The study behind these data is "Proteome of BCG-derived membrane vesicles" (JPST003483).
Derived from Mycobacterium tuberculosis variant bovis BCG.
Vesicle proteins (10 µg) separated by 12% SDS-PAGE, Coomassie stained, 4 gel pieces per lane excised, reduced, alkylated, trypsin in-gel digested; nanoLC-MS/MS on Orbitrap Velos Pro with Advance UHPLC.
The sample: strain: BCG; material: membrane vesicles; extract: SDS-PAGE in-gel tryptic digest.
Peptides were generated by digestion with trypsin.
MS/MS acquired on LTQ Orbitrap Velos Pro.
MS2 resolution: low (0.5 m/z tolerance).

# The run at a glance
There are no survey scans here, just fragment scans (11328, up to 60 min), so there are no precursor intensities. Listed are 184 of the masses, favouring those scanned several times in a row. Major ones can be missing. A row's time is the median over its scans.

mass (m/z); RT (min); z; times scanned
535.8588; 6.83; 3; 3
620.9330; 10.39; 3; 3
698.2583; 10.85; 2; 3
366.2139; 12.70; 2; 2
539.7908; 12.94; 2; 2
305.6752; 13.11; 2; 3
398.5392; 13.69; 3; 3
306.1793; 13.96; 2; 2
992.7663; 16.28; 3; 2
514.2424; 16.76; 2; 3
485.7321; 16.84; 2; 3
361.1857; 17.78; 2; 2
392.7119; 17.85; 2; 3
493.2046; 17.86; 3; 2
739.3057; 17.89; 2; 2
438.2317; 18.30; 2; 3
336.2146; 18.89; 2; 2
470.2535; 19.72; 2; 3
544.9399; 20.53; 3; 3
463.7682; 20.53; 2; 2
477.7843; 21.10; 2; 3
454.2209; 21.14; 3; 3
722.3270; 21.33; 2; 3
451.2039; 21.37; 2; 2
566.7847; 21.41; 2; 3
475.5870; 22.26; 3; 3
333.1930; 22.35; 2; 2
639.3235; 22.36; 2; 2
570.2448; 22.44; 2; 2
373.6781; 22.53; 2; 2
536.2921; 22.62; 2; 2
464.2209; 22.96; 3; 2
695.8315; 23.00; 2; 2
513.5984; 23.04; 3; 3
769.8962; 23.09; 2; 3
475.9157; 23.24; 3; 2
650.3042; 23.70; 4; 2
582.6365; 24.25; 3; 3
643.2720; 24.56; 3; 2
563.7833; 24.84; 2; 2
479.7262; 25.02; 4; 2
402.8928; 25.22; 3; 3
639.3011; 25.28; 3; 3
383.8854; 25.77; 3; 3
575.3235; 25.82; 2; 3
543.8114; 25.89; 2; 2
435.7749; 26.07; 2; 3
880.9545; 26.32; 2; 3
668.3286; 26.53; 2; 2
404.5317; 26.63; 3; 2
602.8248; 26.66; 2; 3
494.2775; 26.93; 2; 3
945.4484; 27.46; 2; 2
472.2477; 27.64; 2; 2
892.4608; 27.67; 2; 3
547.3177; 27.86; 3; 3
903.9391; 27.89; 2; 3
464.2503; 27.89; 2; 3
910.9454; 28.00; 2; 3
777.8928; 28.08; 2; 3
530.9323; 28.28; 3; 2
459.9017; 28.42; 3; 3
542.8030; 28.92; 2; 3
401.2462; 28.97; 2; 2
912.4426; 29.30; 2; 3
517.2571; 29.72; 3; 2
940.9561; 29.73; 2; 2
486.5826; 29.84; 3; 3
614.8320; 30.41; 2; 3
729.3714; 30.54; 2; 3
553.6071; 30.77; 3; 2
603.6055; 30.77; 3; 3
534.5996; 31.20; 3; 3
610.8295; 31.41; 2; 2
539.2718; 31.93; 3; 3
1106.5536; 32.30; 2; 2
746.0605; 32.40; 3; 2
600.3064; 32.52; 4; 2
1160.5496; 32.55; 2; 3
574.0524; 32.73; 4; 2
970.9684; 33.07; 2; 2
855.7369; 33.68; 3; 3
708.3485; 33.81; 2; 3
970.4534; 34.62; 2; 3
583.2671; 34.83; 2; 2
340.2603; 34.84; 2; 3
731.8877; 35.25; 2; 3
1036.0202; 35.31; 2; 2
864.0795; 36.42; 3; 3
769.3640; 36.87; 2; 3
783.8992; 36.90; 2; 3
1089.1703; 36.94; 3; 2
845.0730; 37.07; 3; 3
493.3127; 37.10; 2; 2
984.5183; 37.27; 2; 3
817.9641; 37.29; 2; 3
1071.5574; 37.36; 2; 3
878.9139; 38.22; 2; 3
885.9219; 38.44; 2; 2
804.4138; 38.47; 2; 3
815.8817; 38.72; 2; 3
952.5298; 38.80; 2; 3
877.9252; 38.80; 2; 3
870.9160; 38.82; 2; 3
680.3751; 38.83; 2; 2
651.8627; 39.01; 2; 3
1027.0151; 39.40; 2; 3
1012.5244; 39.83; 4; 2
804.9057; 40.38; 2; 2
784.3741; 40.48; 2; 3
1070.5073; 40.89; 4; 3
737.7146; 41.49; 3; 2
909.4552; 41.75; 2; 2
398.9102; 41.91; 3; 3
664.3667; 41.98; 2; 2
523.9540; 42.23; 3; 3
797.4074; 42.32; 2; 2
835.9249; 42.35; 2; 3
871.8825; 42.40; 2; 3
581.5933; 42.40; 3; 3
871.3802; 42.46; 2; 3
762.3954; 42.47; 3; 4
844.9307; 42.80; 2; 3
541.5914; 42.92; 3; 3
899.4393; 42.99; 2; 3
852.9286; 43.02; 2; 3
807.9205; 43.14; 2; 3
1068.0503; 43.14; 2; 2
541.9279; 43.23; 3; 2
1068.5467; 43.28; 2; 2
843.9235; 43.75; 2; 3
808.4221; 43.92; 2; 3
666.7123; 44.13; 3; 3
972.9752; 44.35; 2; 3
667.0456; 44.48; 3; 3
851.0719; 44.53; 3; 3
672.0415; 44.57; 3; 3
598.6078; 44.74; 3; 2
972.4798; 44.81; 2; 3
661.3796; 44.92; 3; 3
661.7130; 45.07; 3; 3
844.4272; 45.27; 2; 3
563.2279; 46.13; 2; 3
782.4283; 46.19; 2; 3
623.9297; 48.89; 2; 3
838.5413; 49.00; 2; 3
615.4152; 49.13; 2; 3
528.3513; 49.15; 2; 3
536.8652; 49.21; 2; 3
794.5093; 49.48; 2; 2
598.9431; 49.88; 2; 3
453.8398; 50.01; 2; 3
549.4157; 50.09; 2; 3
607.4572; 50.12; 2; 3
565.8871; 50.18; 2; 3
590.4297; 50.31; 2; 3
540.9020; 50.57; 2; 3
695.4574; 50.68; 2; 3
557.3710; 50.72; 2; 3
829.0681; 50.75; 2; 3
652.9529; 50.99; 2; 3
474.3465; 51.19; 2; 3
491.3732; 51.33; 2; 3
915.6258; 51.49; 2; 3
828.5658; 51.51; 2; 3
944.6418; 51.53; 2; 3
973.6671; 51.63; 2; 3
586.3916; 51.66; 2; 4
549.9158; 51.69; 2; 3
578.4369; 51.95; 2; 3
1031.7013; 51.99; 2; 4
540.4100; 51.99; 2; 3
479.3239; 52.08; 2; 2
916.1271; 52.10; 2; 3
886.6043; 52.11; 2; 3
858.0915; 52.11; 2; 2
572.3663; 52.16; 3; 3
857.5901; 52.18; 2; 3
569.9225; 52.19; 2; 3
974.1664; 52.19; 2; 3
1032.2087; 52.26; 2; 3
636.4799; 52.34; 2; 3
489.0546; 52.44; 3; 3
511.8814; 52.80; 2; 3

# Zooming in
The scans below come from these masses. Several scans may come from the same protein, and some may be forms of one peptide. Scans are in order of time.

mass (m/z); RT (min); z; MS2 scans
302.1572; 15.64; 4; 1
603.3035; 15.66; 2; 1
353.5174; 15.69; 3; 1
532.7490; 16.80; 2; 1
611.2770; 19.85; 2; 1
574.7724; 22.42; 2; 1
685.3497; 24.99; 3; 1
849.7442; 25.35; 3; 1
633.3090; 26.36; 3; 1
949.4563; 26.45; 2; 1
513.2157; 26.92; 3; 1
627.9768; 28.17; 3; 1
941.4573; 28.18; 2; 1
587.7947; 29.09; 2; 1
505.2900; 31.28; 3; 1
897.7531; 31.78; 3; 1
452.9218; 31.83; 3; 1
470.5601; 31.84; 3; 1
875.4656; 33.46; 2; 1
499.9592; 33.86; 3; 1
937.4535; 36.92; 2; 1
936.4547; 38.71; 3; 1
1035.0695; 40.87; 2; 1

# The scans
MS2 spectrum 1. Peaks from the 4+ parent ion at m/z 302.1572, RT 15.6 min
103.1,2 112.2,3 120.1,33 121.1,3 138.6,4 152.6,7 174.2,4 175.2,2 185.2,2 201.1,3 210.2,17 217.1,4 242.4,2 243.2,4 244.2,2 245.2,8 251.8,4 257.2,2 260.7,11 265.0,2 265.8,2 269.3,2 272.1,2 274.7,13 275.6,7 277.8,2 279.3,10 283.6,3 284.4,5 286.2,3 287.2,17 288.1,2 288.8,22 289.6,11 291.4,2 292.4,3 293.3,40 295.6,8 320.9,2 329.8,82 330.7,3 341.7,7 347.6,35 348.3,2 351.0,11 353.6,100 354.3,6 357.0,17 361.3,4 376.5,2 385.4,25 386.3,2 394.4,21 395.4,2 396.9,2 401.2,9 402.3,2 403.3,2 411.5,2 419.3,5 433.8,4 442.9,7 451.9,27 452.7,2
Best match: FRDETRPER
Match confidence: 0.99
Alternative assignments: none
Protein: Uncharacterized protein Rv1265 (Rv1265, P9WM49)
Identified fragments: immonium F at 120.1 | b3^2 at 210.2 | b4^2 at 274.7 | y4^2 at 279.3 | b2-NH3 or y2-NH3 at 287.2 | y5^2 at 329.8 | y8^3 at 353.6 | y6-H2O^2 at 385.4 | y6^2 or b6-H2O^2 at 394.4 | y3 at 401.2 | b3 at 419.3 | y7^2 or b7^2 at 451.9

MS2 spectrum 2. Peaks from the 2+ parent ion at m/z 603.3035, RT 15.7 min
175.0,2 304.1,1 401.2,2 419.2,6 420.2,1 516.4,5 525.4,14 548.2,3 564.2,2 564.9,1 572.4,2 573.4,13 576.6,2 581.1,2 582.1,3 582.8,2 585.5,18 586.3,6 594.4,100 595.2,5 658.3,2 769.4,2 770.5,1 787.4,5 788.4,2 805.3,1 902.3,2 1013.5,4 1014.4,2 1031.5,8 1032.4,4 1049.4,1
Best match: FRDETRPER
Match confidence: 0.95
Alternative assignments: none
Protein: Uncharacterized protein Rv1265 (Rv1265, P9WM49)
Identified fragments: y1 at 175.0 | b3 at 419.2 | b3 13C at 420.2 | b8^2 at 516.4 | b4 at 548.2 | p-H2O^2 at 594.4 | y5 at 658.3 | y6-H2O at 769.4 | y6-H2O 13C at 770.5 | b6 at 805.3 | b8-H2O at 1013.5 | b8 at 1031.5 | b8 13C at 1032.4

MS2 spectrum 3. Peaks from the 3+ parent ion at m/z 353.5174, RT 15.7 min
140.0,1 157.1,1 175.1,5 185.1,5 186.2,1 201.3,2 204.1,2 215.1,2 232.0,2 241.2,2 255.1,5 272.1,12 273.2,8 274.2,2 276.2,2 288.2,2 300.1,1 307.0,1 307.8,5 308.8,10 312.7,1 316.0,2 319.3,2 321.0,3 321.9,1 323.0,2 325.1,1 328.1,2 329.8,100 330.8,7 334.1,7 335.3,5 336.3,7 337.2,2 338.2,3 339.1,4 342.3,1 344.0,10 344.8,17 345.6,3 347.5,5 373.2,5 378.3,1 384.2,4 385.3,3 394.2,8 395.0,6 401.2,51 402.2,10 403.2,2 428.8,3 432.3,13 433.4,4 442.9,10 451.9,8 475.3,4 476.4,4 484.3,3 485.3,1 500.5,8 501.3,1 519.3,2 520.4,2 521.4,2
Best match: RDETRPER
Match confidence: 0.99
Alternative assignments: none
Protein: Uncharacterized protein Rv1265 (Rv1265, P9WM49)
Identified fragments: y1 at 175.1 | b2 at 272.1 | y5^2 or b5^2 at 329.8 | y3 or b3 at 401.2 | b7^2 or y7-H2O^2 at 442.9 | y7^2 at 451.9

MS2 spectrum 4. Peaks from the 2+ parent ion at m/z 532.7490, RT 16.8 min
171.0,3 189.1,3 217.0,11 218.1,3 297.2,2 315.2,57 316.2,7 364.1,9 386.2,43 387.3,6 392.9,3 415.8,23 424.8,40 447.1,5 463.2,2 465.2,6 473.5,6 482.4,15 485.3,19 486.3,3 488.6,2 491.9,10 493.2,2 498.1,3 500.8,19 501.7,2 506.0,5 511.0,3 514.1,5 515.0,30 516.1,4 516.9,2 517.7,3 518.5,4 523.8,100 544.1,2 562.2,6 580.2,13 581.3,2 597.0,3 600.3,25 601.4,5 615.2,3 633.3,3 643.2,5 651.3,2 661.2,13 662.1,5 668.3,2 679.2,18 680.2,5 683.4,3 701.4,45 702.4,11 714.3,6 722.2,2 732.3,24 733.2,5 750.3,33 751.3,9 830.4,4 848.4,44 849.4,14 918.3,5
Best match: TDM(+15.99)TDVAPAK
Match confidence: 0.99
Alternative assignments: none
Protein: Cell envelope integrity protein Cei (cei, I6Y1I5)
Identified fragments: a2 at 189.1 | b2 at 217.0 | y3-H2O at 297.2 | y3 at 315.2 | b3 at 364.1 | y4 at 386.2 | y4 13C at 387.3 | y8-H2O^2 at 415.8 | y8^2 at 424.8 | b4-H2O at 447.1 | b4 at 465.2 | y9^2 at 482.4 | y5 at 485.3 | y5 13C at 486.3 | p-H2O^2 at 523.8 | b5-H2O at 562.2 | b5 at 580.2 | b5 13C at 581.3 | y6 at 600.3 | y6 13C at 601.4 | b6-H2O at 661.2 | b6-H2O 13C at 662.1 | b6 at 679.2 | b6 13C at 680.2 | y7-H2O at 683.4 | y7 at 701.4 | y7 13C at 702.4 | b7-H2O at 732.3 | b7-H2O 13C at 733.2 | b7 at 750.3 | b7 13C at 751.3 | y8-H2O at 830.4 | y8 at 848.4 | y8 13C at 849.4

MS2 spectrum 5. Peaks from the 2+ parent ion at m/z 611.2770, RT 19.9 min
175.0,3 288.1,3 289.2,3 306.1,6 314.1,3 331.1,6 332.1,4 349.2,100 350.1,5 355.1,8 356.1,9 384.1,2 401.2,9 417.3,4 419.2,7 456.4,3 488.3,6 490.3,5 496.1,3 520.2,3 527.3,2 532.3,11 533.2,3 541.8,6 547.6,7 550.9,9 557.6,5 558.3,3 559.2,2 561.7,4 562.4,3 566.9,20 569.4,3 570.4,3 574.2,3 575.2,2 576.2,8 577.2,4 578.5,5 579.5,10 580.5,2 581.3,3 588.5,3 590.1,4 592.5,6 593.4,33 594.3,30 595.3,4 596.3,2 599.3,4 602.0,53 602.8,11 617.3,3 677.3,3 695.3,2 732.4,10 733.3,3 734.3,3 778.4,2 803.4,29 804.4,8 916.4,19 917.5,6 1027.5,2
Best match: (+57.02)-M(+15.99)TIADEAQNR
Match confidence: 0.70
Alternative assignments: none
Protein: Uncharacterized protein Rv1265 (Rv1265, P9WM49), if the peptide is right
Identified fragments: y1 at 175.0 | b2-H2O at 288.1 | y2 at 289.2 | b2 at 306.1 | b3-H2O at 401.2 | y3 at 417.3 | b3 at 419.2 | y4 at 488.3 | b4 at 490.3 | y5-H2O at 599.3 | p-H2O^2 at 602.0 | y5 at 617.3 | y6 at 732.4 | y6 13C at 733.3 | b6 at 734.3 | y7 at 803.4 | y7 13C at 804.4 | y8 at 916.4 | y8 13C at 917.5

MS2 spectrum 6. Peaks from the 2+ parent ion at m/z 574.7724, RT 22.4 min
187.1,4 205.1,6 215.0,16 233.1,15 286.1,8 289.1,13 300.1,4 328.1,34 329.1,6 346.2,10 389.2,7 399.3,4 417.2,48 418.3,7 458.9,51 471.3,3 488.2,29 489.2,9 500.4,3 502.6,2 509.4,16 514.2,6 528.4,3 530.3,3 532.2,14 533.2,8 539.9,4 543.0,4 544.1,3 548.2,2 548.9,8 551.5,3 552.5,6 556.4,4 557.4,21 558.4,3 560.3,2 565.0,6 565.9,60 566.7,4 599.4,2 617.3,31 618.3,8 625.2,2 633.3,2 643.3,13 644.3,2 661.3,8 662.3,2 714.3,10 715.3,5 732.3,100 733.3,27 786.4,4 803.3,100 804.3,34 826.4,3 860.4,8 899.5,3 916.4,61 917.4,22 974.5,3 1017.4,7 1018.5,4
Best match: MTIADEAQNR
Match confidence: 0.99
Alternative assignments: none
Protein: Uncharacterized protein Rv1265 (Rv1265, P9WM49)
Identified fragments: a2 at 205.1 | b2-H2O at 215.0 | b2 at 233.1 | y2 at 289.1 | b3-H2O at 328.1 | b3 at 346.2 | a4 at 389.2 | y3 or b4 at 417.2 | y8^2 at 458.9 | y4 at 488.2 | y4 13C at 489.2 | y9^2 at 509.4 | b5-H2O at 514.2 | b5 at 532.2 | p-H2O^2 at 565.9 | y5 at 617.3 | y5 13C at 618.3 | a6 at 633.3 | b6-H2O at 643.3 | b6-H2O 13C at 644.3 | b6 at 661.3 | b6 13C at 662.3 | b7-H2O or y6-H2O at 714.3 | y6 at 732.3 | y6 13C at 733.3 | y7-NH3 at 786.4 | y7 at 803.3 | y7 13C at 804.3 | b8 at 860.4 | y8-NH3 at 899.5 | y8 at 916.4 | y8 13C at 917.4 | b9 at 974.5 | y9 at 1017.4 | y9 13C at 1018.5

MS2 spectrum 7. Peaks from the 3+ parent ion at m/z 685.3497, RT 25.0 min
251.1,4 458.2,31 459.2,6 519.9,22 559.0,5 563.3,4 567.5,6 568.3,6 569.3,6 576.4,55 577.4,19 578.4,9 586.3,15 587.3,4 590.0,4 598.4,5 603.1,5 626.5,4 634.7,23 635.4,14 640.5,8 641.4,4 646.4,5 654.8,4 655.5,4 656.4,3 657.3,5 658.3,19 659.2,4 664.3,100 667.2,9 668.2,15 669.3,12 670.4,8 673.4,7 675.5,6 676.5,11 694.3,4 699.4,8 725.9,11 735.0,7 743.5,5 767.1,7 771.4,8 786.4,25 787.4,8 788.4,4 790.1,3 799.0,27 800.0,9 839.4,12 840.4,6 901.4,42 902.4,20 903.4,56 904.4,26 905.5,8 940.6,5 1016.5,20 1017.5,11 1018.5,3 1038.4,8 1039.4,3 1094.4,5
Best match: RAM(+15.99)QATIDLHDSLQPGER
Match confidence: 0.90
Alternative assignments: none
Protein: Sec translocon accessory complex subunit YajC (yajC, P9WL75)
Identified fragments: y4 at 458.2 | y4 13C at 459.2 | y9^2 at 519.9 | y10^2 at 576.4 | y5 at 586.3 | y5 13C at 587.3 | b11^2 at 634.7 | b6-H2O at 657.3 | b6-NH3 at 658.3 | b6-NH3 13C at 659.2 | y6 at 699.4 | b13-H2O^2 at 725.9 | b13^2 at 735.0 | b7-NH3 at 771.4 | y7 at 786.4 | y7 13C at 787.4 | b14^2 at 799.0 | y8 at 901.4 | y8 13C at 902.4 | b8 at 903.4 | b8 13C at 904.4 | b9 at 1016.5 | b9 13C at 1017.5 | y9 at 1038.4 | y9 13C at 1039.4

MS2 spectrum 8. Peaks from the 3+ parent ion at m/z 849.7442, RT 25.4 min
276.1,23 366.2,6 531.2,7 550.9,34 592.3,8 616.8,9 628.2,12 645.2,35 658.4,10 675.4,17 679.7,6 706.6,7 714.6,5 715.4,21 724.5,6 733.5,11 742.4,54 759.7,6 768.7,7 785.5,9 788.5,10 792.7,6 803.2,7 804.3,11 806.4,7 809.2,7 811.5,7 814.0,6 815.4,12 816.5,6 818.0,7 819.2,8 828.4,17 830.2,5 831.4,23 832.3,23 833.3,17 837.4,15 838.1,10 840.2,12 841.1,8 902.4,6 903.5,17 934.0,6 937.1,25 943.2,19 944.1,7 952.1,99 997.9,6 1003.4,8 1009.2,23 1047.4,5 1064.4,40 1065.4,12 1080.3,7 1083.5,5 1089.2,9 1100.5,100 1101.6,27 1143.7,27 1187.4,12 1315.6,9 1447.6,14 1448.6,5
Best match: EAAVC(+57.02)NPPPQPAGSAPTNLGEQVSR
Match confidence: 0.99
Alternative assignments: none
Protein: Cell envelope integrity protein Cei (cei, I6Y1I5)
Identified fragments: b5 at 531.2 | y10^2 at 550.9 | b12^2 at 616.8 | b6-NH3 at 628.2 | b6 at 645.2 | y13^2 at 658.4 | y6 at 675.4 | b14-H2O^2 at 679.7 | b15-H2O^2 at 715.4 | b15^2 at 724.5 | y15-H2O^2 at 733.5 | y15^2 at 742.4 | y7 at 788.5 | y16^2 at 806.4 | y8 at 902.4 | y18^2 at 903.5 | b19^2 at 937.1 | y19^2 at 952.1 | y9 at 1003.4 | y20^2 at 1009.2 | b10-NH3 at 1047.4 | b10 at 1064.4 | b10 13C at 1065.4 | y10-NH3 at 1083.5 | y21^2 at 1089.2 | y10 at 1100.5 | y10 13C at 1101.6 | b23^2 at 1143.7 | b24^2 at 1187.4 | y13 at 1315.6 | b15 at 1447.6 | b15 13C at 1448.6

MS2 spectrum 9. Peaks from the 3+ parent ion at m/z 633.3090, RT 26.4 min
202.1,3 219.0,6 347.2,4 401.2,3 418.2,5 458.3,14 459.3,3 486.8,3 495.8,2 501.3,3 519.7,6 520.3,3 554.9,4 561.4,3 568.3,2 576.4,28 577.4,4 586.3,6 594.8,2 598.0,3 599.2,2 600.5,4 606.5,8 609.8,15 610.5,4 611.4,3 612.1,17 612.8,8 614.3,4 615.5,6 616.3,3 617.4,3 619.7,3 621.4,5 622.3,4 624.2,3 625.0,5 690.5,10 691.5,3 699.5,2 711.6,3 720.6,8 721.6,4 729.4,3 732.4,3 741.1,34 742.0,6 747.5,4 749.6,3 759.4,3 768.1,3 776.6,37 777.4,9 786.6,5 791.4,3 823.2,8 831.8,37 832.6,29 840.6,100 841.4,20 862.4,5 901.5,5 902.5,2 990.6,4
Against scan 7, the neutral mass is about 156.12 Da lighter. The peaks in common include scan 7's y4, y5, y6, y7, y8 and y10^2. Moved by the same mass: that scan's b8 to 747.5 (b7 here).
Best match: AM(+15.99)QATIDLHDSLQPGER
Match confidence: 0.99
Alternative assignments: none
Protein: Sec translocon accessory complex subunit YajC (yajC, P9WL75)
Identified fragments: b2 at 219.0 | b3 at 347.2 | b4-NH3 at 401.2 | b4 at 418.2 | y4 at 458.3 | y4 13C at 459.3 | y10^2 at 576.4 | y5 at 586.3 | b11^2 at 600.5 | y16^3 at 609.8 | y12^2 at 690.5 | y6 at 699.5 | b7-H2O at 729.4 | y13^2 at 741.1 | b7 at 747.5 | y14^2 at 776.6 | y7 at 786.6 | y15-H2O^2 or y15-NH3^2 at 831.8 | y15^2 at 840.6 | y8 at 901.5 | y8 13C at 902.5

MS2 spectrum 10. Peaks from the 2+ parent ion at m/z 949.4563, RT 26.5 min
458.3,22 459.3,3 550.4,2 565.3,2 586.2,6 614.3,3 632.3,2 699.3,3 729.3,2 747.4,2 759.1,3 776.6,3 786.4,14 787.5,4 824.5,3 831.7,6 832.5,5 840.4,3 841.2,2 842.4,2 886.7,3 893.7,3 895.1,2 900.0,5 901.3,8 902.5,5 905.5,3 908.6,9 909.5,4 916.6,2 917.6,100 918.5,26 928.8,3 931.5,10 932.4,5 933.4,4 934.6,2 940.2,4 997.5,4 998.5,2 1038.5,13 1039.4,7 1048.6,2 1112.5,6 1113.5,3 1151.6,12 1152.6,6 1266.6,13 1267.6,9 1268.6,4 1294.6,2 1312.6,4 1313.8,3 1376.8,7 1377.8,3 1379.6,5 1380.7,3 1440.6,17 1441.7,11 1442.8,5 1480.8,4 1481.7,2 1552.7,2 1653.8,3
The same neutral mass as scan 9, in a different charge state and at about the same time. The peaks in common include scan 9's b7, y4, y5, y6, y7, y8 and y15^2.
Best match: AM(+15.99)QATIDLHDSLQPGER
Match confidence: 0.99
Alternative assignments: none
Protein: Sec translocon accessory complex subunit YajC (yajC, P9WL75)
Identified fragments: y4 at 458.3 | y4 13C at 459.3 | y5 at 586.2 | b6-H2O at 614.3 | b6 at 632.3 | y6 at 699.3 | b7-H2O at 729.3 | b7 at 747.4 | y7 at 786.4 | y7 13C at 787.5 | y15^2 at 840.4 | b8-H2O at 842.4 | y8 at 901.3 | y8 13C at 902.5 | b9 at 997.5 | b9 13C at 998.5 | y9 at 1038.5 | y9 13C at 1039.4 | b10 at 1112.5 | b10 13C at 1113.5 | y10 at 1151.6 | y10 13C at 1152.6 | y11 at 1266.6 | y11 13C at 1267.6 | b12-H2O at 1294.6 | b12 at 1312.6 | b12 13C at 1313.8 | y12 at 1379.6 | y12 13C at 1380.7 | b13 at 1440.6 | b13 13C at 1441.7 | y13 at 1480.8 | y13 13C at 1481.7

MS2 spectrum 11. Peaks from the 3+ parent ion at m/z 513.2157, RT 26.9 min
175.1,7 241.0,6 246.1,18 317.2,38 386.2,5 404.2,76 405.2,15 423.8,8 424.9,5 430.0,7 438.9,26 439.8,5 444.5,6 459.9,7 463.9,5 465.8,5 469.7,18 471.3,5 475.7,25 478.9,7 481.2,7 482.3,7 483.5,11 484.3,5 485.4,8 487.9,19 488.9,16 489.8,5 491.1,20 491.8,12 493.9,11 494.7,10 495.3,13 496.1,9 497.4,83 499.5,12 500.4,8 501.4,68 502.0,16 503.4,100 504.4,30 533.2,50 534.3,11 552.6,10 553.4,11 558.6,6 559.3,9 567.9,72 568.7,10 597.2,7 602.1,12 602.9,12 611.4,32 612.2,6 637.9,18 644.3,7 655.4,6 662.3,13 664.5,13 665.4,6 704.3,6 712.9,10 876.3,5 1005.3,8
Best match: LPGLESPEEESAAR + an iron(III) ion in place of three protons (+52.911 Da) (site open)
Match confidence: 0.90
Alternative assignments: none
Protein: Uncharacterized protein Rv1265 (Rv1265, P9WM49)
Identified fragments: y1 at 175.1 | y2 at 246.1 | y3 at 317.2 | y4-H2O at 386.2 | y4 at 404.2 | y4 13C at 405.2 | b8^2 at 438.9 | b9^2 at 503.4 | y5 at 533.2 | y5 13C at 534.3 | b10^2 at 567.9 | b11^2 at 611.4 | b12-H2O^2 at 637.9 | y6-H2O at 644.3 | y6 at 662.3 | y12^2 at 664.5 | y13^2 at 712.9 | b8 at 876.3 | b9 at 1005.3

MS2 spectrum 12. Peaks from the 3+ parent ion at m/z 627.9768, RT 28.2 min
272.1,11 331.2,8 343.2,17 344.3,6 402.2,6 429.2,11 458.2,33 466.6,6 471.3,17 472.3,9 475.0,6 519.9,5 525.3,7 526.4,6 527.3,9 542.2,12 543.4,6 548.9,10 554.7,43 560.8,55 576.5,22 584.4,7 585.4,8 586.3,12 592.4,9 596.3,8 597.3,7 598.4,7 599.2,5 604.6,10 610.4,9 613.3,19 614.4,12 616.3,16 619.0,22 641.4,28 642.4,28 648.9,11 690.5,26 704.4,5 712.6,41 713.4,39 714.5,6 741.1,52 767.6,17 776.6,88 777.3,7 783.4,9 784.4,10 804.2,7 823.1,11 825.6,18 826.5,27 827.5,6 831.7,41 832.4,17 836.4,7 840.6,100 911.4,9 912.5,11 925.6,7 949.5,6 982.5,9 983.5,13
Compared with scan 10, the neutral mass is about 15.99 Da lighter. The peaks in common include scan 10's y4, y5 and y15^2. Shifted by that mass: scan 10's b6 to 616.3.
Best match: AMQATIDLHDSLQPGER
Match confidence: 0.99
Alternative assignments: none
Protein: Sec translocon accessory complex subunit YajC (yajC, P9WL75)
Identified fragments: b3 at 331.2 | y3-H2O at 343.2 | b4 at 402.2 | y4 at 458.2 | y9^2 at 519.9 | b10^2 at 548.9 | y15^3 at 560.8 | y10^2 at 576.5 | y5 at 586.3 | b11^2 at 592.4 | y16^3 at 604.6 | b6 at 616.3 | b12^2 at 648.9 | y12^2 at 690.5 | b13^2 at 712.6 | y13^2 at 741.1 | y14^2 at 776.6 | y15^2 at 840.6

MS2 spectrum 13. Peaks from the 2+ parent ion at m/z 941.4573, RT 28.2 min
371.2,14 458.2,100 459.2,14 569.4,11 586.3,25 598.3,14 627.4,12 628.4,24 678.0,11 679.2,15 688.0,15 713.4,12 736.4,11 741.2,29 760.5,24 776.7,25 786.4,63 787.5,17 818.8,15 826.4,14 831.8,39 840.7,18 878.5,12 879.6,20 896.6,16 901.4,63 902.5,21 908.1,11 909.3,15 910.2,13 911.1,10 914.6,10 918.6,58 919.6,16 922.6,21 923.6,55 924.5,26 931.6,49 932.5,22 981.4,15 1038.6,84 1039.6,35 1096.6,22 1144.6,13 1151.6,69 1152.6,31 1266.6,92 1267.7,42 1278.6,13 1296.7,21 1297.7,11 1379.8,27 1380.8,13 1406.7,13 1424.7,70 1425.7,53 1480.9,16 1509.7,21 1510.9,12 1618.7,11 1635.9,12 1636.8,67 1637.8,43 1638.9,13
The same neutral mass as scan 12, at another charge and at about the same time. The peaks in common include that scan's y4, y5, y13^2, y14^2 and y15^2.
Best match: AMQATIDLHDSLQPGER
Match confidence: 0.99
Alternative assignments: none
Protein: Sec translocon accessory complex subunit YajC (yajC, P9WL75)
Identified fragments: y4 at 458.2 | y4 13C at 459.2 | y5-NH3 at 569.4 | y5 at 586.3 | b6-H2O at 598.3 | b7-H2O at 713.4 | y13^2 at 741.2 | y14^2 at 776.7 | y7 at 786.4 | y7 13C at 787.5 | b8-H2O at 826.4 | y15^2 at 840.7 | y8 at 901.4 | y8 13C at 902.5 | b9 at 981.4 | y9 at 1038.6 | y9 13C at 1039.6 | b10 at 1096.6 | y10 at 1151.6 | y10 13C at 1152.6 | y11 at 1266.6 | y11 13C at 1267.7 | b12-H2O at 1278.6 | b12 at 1296.7 | b12 13C at 1297.7 | y12 at 1379.8 | y12 13C at 1380.8 | b13-H2O at 1406.7 | b13 at 1424.7 | b13 13C at 1425.7 | y13 at 1480.9

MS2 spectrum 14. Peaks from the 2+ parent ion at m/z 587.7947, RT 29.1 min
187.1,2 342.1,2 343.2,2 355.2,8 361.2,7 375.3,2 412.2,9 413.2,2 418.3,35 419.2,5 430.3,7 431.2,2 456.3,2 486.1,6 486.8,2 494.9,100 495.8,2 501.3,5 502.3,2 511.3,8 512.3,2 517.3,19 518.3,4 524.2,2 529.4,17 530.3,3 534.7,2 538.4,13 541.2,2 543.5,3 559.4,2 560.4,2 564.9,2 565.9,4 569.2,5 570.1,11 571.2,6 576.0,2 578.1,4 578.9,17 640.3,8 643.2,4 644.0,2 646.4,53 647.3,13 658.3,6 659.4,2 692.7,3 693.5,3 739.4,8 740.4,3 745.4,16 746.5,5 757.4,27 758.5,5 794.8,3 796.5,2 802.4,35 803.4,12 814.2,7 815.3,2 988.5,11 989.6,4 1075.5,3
Best match: VSWGVEVGGER
Match confidence: 0.99
Alternative assignments: none
Protein: Uncharacterized protein Rv1265 (Rv1265, P9WM49)
Identified fragments: b2 at 187.1 | y3-H2O at 343.2 | b3-H2O at 355.2 | y3 at 361.2 | b4-H2O at 412.2 | y4 at 418.3 | y4 13C at 419.2 | b4 at 430.3 | b4 13C at 431.2 | y9^2 at 494.9 | a5 at 501.3 | b5-H2O at 511.3 | b5-H2O 13C at 512.3 | y5 at 517.3 | y5 13C at 518.3 | b5 at 529.4 | b5 13C at 530.3 | y10^2 at 538.4 | p-H2O^2 at 578.9 | b6-H2O at 640.3 | y6 at 646.4 | y6 13C at 647.3 | b6 at 658.3 | b6 13C at 659.4 | b7-H2O at 739.4 | b7-H2O 13C at 740.4 | y7 at 745.4 | y7 13C at 746.5 | b7 at 757.4 | b7 13C at 758.5 | b8-H2O at 796.5 | y8 at 802.4 | y8 13C at 803.4 | y9 at 988.5 | y9 13C at 989.6 | y10 at 1075.5

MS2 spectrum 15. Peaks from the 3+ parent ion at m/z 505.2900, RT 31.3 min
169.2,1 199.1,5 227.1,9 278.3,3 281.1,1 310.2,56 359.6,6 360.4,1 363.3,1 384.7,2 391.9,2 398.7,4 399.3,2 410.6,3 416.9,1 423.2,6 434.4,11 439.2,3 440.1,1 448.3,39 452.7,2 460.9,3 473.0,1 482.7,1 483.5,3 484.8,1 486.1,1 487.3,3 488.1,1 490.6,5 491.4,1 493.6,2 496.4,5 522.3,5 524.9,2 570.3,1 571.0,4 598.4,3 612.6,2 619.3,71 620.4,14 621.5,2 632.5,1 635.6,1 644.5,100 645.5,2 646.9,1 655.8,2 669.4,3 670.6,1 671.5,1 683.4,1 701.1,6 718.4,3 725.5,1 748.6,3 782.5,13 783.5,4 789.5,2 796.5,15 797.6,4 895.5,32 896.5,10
Best match: ILFTHIAVPVM(+15.99)TR
Match confidence: 0.99
Alternative assignments: none
Protein: Uncharacterized protein Rv1265 (Rv1265, P9WM49)
Identified fragments: a2 at 199.1 | b2 at 227.1 | y5^2 at 310.2 | y6^2 at 359.6 | b7^2 at 398.7 | y3 at 423.2 | b8-H2O^2 at 439.2 | b8^2 at 448.3 | y4 at 522.3 | y10^2 at 571.0 | y5 at 619.3 | y5 13C at 620.4 | y11^2 at 644.5 | y12^2 at 701.1 | y6 at 718.4 | y7 at 789.5 | b7 at 796.5 | b7 13C at 797.6 | b8 at 895.5 | b8 13C at 896.5

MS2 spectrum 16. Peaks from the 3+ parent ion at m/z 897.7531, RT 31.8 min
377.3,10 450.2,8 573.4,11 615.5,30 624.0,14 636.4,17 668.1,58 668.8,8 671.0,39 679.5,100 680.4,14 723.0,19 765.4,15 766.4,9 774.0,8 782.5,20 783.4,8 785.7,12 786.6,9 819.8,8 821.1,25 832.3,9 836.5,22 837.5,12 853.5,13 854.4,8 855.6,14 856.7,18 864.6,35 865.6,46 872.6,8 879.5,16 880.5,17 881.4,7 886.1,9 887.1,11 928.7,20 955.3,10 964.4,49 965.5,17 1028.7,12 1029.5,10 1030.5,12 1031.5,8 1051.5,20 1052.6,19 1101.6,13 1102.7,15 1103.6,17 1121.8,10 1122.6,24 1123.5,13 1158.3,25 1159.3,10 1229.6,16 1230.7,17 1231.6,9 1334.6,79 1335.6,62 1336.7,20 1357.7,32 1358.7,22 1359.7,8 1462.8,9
Best match: YGRPGGWQQAQQPDASGAAEWFAGR
Match confidence: 0.99
Alternative assignments: none
Protein: Uncharacterized protein Rv1265 (Rv1265, P9WM49)
Identified fragments: b3 at 377.3 | y4 at 450.2 | b11^2 at 615.5 | y5 at 636.4 | y13^2 at 668.1 | b12^2 at 679.5 | y14-H2O^2 at 723.0 | y6 at 765.4 | y6 13C at 766.4 | b14^2 at 785.7 | b15^2 at 821.1 | y7 at 836.5 | y7 13C at 837.5 | b16-H2O^2 at 855.6 | b16^2 at 864.6 | b18^2 at 928.7 | y9 or b19^2 at 964.4 | b20^2 at 1028.7 | b9 at 1030.5 | b9 13C at 1031.5 | y10 at 1051.5 | b10 at 1101.6 | b21^2 at 1121.8 | y11 at 1122.6 | y11 13C at 1123.5 | y22^2 at 1158.3 | b11 at 1229.6 | b23^2 at 1230.7 | y13 at 1334.6 | y13 13C at 1335.6 | b12 at 1357.7 | b12 13C at 1358.7 | y14 at 1462.8

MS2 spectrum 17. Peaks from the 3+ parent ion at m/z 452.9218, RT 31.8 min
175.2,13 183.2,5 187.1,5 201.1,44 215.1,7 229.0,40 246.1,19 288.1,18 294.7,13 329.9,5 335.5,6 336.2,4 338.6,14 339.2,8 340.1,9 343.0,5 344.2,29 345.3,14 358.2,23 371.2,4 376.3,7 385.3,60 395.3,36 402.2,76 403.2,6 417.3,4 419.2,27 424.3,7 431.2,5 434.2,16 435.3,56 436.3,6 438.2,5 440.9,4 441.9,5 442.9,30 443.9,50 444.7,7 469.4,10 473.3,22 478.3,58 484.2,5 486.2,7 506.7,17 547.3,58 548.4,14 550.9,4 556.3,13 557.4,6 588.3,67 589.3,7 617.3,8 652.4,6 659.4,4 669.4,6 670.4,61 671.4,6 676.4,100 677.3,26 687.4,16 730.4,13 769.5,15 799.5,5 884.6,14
Best match: QVLDTLVDAGVAR
Match confidence: 0.99
Alternative assignments: none
Protein: Uncharacterized protein Rv1265 (Rv1265, P9WM49)
Identified fragments: y1 at 175.2 | y2 at 246.1 | y6^2 at 294.7 | y7^2 at 344.2 | y3 at 345.3 | b7-H2O^2 at 376.3 | b7^2 at 385.3 | y4 at 402.2 | y4 13C at 403.2 | b4-H2O at 438.2 | b9-H2O^2 at 469.4 | y5 at 473.3 | b9^2 at 478.3 | b10^2 at 506.7 | b11-H2O^2 at 547.3 | b11^2 or y11-H2O^2 at 556.3 | y6 at 588.3 | y6 13C at 589.3 | b6-H2O at 652.4 | b6 at 670.4 | b6 13C at 671.4 | y7 at 687.4 | b7 at 769.5 | b8 or y9-NH3 at 884.6

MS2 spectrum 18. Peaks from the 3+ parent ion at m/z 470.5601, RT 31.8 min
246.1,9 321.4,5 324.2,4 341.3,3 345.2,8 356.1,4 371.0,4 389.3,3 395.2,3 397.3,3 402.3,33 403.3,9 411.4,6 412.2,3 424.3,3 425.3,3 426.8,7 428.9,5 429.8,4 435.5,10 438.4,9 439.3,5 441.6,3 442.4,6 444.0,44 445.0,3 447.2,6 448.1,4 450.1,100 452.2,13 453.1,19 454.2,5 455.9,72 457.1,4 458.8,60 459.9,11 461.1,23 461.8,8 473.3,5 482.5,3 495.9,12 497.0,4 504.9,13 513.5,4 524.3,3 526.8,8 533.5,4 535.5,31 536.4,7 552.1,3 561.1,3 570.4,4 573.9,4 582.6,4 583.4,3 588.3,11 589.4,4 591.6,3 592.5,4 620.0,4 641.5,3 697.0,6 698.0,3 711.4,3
Against scan 17, the neutral mass is about 52.91 Da heavier. The peaks in common include that scan's y2, y3, y4 and y5. Shifted by that mass, divided by the ion's charge: scan 17's b9^2 to 504.9.
Best match: QVLDTLVDAGVAR + an iron(III) ion in place of three protons (+52.911 Da) (site open)
Match confidence: 0.90
Alternative assignments: none
Protein: Uncharacterized protein Rv1265 (Rv1265, P9WM49)
Identified fragments: y2 at 246.1 | b3 at 341.3 | y3 at 345.2 | y4 at 402.3 | y4 13C at 403.3 | y5 at 473.3 | b9-H2O^2 at 495.9 | b9^2 at 504.9 | y10^2 at 535.5

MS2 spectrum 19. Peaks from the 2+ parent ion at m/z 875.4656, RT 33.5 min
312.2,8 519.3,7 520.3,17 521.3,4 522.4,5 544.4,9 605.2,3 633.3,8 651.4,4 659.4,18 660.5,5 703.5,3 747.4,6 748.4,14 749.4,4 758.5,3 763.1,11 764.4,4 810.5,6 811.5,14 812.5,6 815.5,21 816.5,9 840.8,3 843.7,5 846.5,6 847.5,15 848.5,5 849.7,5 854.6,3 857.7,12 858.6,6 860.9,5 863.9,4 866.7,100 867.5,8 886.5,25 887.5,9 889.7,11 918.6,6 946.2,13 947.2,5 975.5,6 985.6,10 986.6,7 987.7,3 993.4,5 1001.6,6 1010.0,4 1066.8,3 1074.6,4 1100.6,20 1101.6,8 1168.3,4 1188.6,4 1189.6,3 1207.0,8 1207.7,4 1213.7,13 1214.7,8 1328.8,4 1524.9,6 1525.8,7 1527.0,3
Best match: QPPVDIDVAGVDQALGR
Match confidence: 0.99
Alternative assignments: none
Protein: DUF1259 domain-containing protein (A4S10_03131, A0A045IDX5)
Identified fragments: b5-H2O at 519.3 | b5-NH3 at 520.3 | b5-NH3 13C at 521.3 | y5 at 544.4 | b6-NH3 at 633.3 | y6 at 659.4 | y6 13C at 660.5 | b7-H2O at 747.4 | b7-NH3 at 748.4 | b7-NH3 13C at 749.4 | y7 at 758.5 | y15^2 at 763.1 | y16^2 at 811.5 | y8 at 815.5 | y8 13C at 816.5 | b8-H2O at 846.5 | b8-NH3 at 847.5 | b8-NH3 13C at 848.5 | p-H2O^2 at 866.7 | y9 at 886.5 | y9 13C at 887.5 | b9-NH3 at 918.6 | b10-NH3 at 975.5 | y10 at 985.6 | y10 13C at 986.6 | b11-NH3 at 1074.6 | y11 at 1100.6 | y11 13C at 1101.6 | b12-H2O at 1188.6 | y12 at 1213.7 | y12 13C at 1214.7 | y13 at 1328.8 | y15 at 1524.9 | y15 13C at 1525.8

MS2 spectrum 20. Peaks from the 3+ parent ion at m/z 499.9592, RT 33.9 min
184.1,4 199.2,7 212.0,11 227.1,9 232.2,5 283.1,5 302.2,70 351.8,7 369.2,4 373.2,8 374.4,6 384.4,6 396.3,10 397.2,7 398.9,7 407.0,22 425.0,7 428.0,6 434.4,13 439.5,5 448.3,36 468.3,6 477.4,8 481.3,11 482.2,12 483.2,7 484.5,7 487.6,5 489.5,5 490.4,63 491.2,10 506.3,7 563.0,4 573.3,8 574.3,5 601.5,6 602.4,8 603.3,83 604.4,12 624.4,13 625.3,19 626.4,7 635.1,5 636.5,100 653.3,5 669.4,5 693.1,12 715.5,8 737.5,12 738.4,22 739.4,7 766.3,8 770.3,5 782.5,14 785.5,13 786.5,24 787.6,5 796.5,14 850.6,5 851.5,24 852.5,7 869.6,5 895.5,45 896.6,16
Against scan 15, the neutral mass is about 15.99 Da lighter. Shared peaks include that scan's b2, b7, b7^2, b8 and b8^2. Shifted by that mass, divided by the ion's charge: that scan's y3 to 407.0, y4 to 506.3, y5 to 603.3, y5^2 to 302.2, y6^2 to 351.8.
Best match: ILFTHIAVPVMTR
Match confidence: 0.99
Alternative assignments: none
Protein: Uncharacterized protein Rv1265 (Rv1265, P9WM49)
Identified fragments: a2 at 199.2 | b2 at 227.1 | y5^2 at 302.2 | y6^2 at 351.8 | b7^2 at 398.9 | y3 at 407.0 | b8^2 at 448.3 | y4 at 506.3 | y10^2 at 563.0 | y5 at 603.3 | y5 13C at 604.4 | y11^2 at 636.5 | y12^2 at 693.1 | b7 at 796.5 | b8 at 895.5 | b8 13C at 896.6

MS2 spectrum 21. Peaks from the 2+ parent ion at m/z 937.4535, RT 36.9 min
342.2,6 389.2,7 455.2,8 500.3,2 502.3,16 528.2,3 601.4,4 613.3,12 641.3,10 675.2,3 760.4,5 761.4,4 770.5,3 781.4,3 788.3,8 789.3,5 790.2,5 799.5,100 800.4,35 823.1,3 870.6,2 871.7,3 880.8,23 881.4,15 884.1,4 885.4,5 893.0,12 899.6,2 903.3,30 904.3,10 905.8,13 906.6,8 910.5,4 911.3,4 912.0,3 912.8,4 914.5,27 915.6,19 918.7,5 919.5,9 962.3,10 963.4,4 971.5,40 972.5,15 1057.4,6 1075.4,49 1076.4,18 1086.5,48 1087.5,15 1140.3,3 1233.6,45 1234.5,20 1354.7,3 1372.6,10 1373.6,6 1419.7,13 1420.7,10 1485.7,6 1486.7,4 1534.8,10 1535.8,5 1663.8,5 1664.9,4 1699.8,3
Best match: LPEDWFDGDPTVIVDR
Match confidence: 0.99
Alternative assignments: none
Protein: Uncharacterized protein Rv1265 (Rv1265, P9WM49)
Identified fragments: y3 at 389.2 | b4 at 455.2 | y4 at 502.3 | y5 at 601.4 | a5 at 613.3 | b5 at 641.3 | a6 at 760.4 | b6-H2O at 770.5 | y7-H2O at 781.4 | b6 at 788.3 | b6 13C at 789.3 | y7 at 799.5 | y7 13C at 800.4 | y15^2 at 880.8 | b7-H2O at 885.4 | b7 at 903.3 | b7 13C at 904.3 | y8 at 914.5 | y8 13C at 915.6 | y9 at 971.5 | y9 13C at 972.5 | b9-H2O at 1057.4 | b9 at 1075.4 | b9 13C at 1076.4 | y10 at 1086.5 | y10 13C at 1087.5 | y11 at 1233.6 | y11 13C at 1234.5 | b12-H2O at 1354.7 | b12 at 1372.6 | b12 13C at 1373.6 | y12 at 1419.7 | y12 13C at 1420.7 | b13 at 1485.7 | b13 13C at 1486.7 | y13 at 1534.8 | y13 13C at 1535.8 | y14 at 1663.8 | y14 13C at 1664.9 | b15 at 1699.8

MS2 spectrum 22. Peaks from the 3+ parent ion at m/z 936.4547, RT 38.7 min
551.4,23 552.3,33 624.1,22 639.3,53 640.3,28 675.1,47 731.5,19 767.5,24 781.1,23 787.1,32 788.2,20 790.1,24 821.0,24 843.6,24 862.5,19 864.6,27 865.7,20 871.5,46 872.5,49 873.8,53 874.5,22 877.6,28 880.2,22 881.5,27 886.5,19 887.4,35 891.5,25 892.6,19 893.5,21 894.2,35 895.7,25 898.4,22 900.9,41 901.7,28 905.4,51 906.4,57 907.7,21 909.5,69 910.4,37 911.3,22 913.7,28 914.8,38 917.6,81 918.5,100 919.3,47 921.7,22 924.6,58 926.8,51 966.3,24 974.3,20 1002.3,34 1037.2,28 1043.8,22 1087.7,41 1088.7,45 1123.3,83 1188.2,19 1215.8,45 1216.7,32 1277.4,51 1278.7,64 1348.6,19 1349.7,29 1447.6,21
Best match: FGTAGQ(+0.98)ATAAALWLVAPC(+57.02)TELYHDSR
Match confidence: 0.60
Alternative assignments: FGTAGQATAAALWLVAPC(+57.02)TELYHDSR picked at isotope +1 (prob. 0.30)
The extra dalton could be deamidation or an isotope peak.
Protein: Cell envelope integrity protein Cei (cei, I6Y1I5)
Identified fragments for the first candidate: y10^2 at 639.3 | y13^2 at 781.1 | y6 at 790.1 | y14^2 at 873.8 | b10 at 877.6 | y15-H2O^2 at 921.7 | y16^2 at 966.3 | y18^2 at 1037.2 | y19^2 at 1087.7 | y20^2 at 1123.3 | y10 at 1277.4 | y11 at 1348.6 | y12 at 1447.6

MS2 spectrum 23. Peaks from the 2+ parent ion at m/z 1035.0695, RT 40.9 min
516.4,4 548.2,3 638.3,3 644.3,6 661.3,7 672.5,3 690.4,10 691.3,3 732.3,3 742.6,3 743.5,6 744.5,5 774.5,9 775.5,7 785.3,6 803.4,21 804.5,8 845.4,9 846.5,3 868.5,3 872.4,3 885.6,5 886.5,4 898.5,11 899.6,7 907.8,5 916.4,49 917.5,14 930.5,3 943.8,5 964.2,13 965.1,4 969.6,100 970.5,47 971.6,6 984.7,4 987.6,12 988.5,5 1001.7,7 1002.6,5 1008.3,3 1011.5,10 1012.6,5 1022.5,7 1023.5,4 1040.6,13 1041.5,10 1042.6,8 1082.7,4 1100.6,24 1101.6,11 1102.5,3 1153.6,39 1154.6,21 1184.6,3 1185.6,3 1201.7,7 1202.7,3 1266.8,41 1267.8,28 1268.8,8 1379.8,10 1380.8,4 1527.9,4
Best match: AAIN(+0.98)GDFILIAPEVQEVIR
Match confidence: 0.90
Alternative assignments: none
Protein: DUF1259 domain-containing protein (A4S10_03131, A0A045IDX5)
Identified fragments: y4 at 516.4 | y5 at 644.3 | b7 at 690.4 | b7 13C at 691.3 | y6 at 743.5 | b8-H2O at 785.3 | b8 at 803.4 | b8 13C at 804.5 | y7 at 872.4 | b9-H2O at 898.5 | b9 at 916.4 | b9 13C at 917.5 | y17^2 at 964.2 | y8 at 969.6 | y8 13C at 970.5 | a10 at 1001.7 | b10-H2O at 1011.5 | y9-H2O at 1022.5 | y9 at 1040.6 | y9 13C at 1041.5 | b11-H2O at 1082.7 | b11 at 1100.6 | b11 13C at 1101.6 | y10 at 1153.6 | y10 13C at 1154.6 | y11 at 1266.8 | y11 13C at 1267.8 | y12 at 1379.8 | y12 13C at 1380.8

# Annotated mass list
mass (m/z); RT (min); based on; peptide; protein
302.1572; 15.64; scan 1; FRDETRPER; Rv1265
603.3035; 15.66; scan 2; FRDETRPER; Rv1265
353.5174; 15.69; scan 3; RDETRPER; Rv1265
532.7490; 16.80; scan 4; TDM(+15.99)TDVAPAK; cei
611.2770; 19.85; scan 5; (+57.02)-M(+15.99)TIADEAQNR (uncertain); Rv1265, if the peptide is right
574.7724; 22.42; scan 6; MTIADEAQNR; Rv1265
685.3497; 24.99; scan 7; RAM(+15.99)QATIDLHDSLQPGER; yajC
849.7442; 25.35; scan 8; EAAVC(+57.02)NPPPQPAGSAPTNLGEQVSR; cei
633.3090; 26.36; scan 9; AM(+15.99)QATIDLHDSLQPGER; yajC
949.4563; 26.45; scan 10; AM(+15.99)QATIDLHDSLQPGER; yajC
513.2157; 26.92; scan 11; LPGLESPEEESAAR, carrying an iron(III) ion in place of three protons (+52.911 Da) at an undetermined site; Rv1265
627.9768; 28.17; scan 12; AMQATIDLHDSLQPGER; yajC
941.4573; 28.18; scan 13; AMQATIDLHDSLQPGER; yajC
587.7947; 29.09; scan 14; VSWGVEVGGER; Rv1265
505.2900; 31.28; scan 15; ILFTHIAVPVM(+15.99)TR; Rv1265
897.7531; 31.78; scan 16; YGRPGGWQQAQQPDASGAAEWFAGR; Rv1265
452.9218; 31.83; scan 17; QVLDTLVDAGVAR; Rv1265
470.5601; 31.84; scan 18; QVLDTLVDAGVAR, carrying an iron(III) ion in place of three protons (+52.911 Da) at an undetermined site; Rv1265
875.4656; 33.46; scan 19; QPPVDIDVAGVDQALGR; DUF1259 domain-containing protein (A0A045IDX5)
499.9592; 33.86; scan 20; ILFTHIAVPVMTR; Rv1265
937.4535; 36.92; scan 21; LPEDWFDGDPTVIVDR; Rv1265
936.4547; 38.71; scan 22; FGTAGQ(+0.98)ATAAALWLVAPC(+57.02)TELYHDSR (uncertain); cei
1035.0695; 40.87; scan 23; AAIN(+0.98)GDFILIAPEVQEVIR; DUF1259 domain-containing protein (A0A045IDX5)

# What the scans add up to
- Scans 1, 2, 3, 6, 11, 14, 15, 16, 17, 18, 20 and 21: 9 peptides of Uncharacterized protein Rv1265 (Rv1265, P9WM49). These scans cover residues 48-88, 97-110, 118-136, 141-164 and 171-183 of its 226 residues. Scan 5 may belong here too.
- Scans 4, 8 and 22: 3 peptides of Cell envelope integrity protein Cei (cei, I6Y1I5). These scans cover residues 53-87 and 141-166 of its 216 residues.
- Scans 7, 9, 10, 12 and 13: 2 peptides of Sec translocon accessory complex subunit YajC (yajC, P9WL75). These scans cover residues 27-44 of its 115 residues.
- Scans 19 and 23: 2 peptides of DUF1259 domain-containing protein (A4S10_03131, A0A045IDX5). These scans cover residues 187-203 and 250-268 of its 321 residues.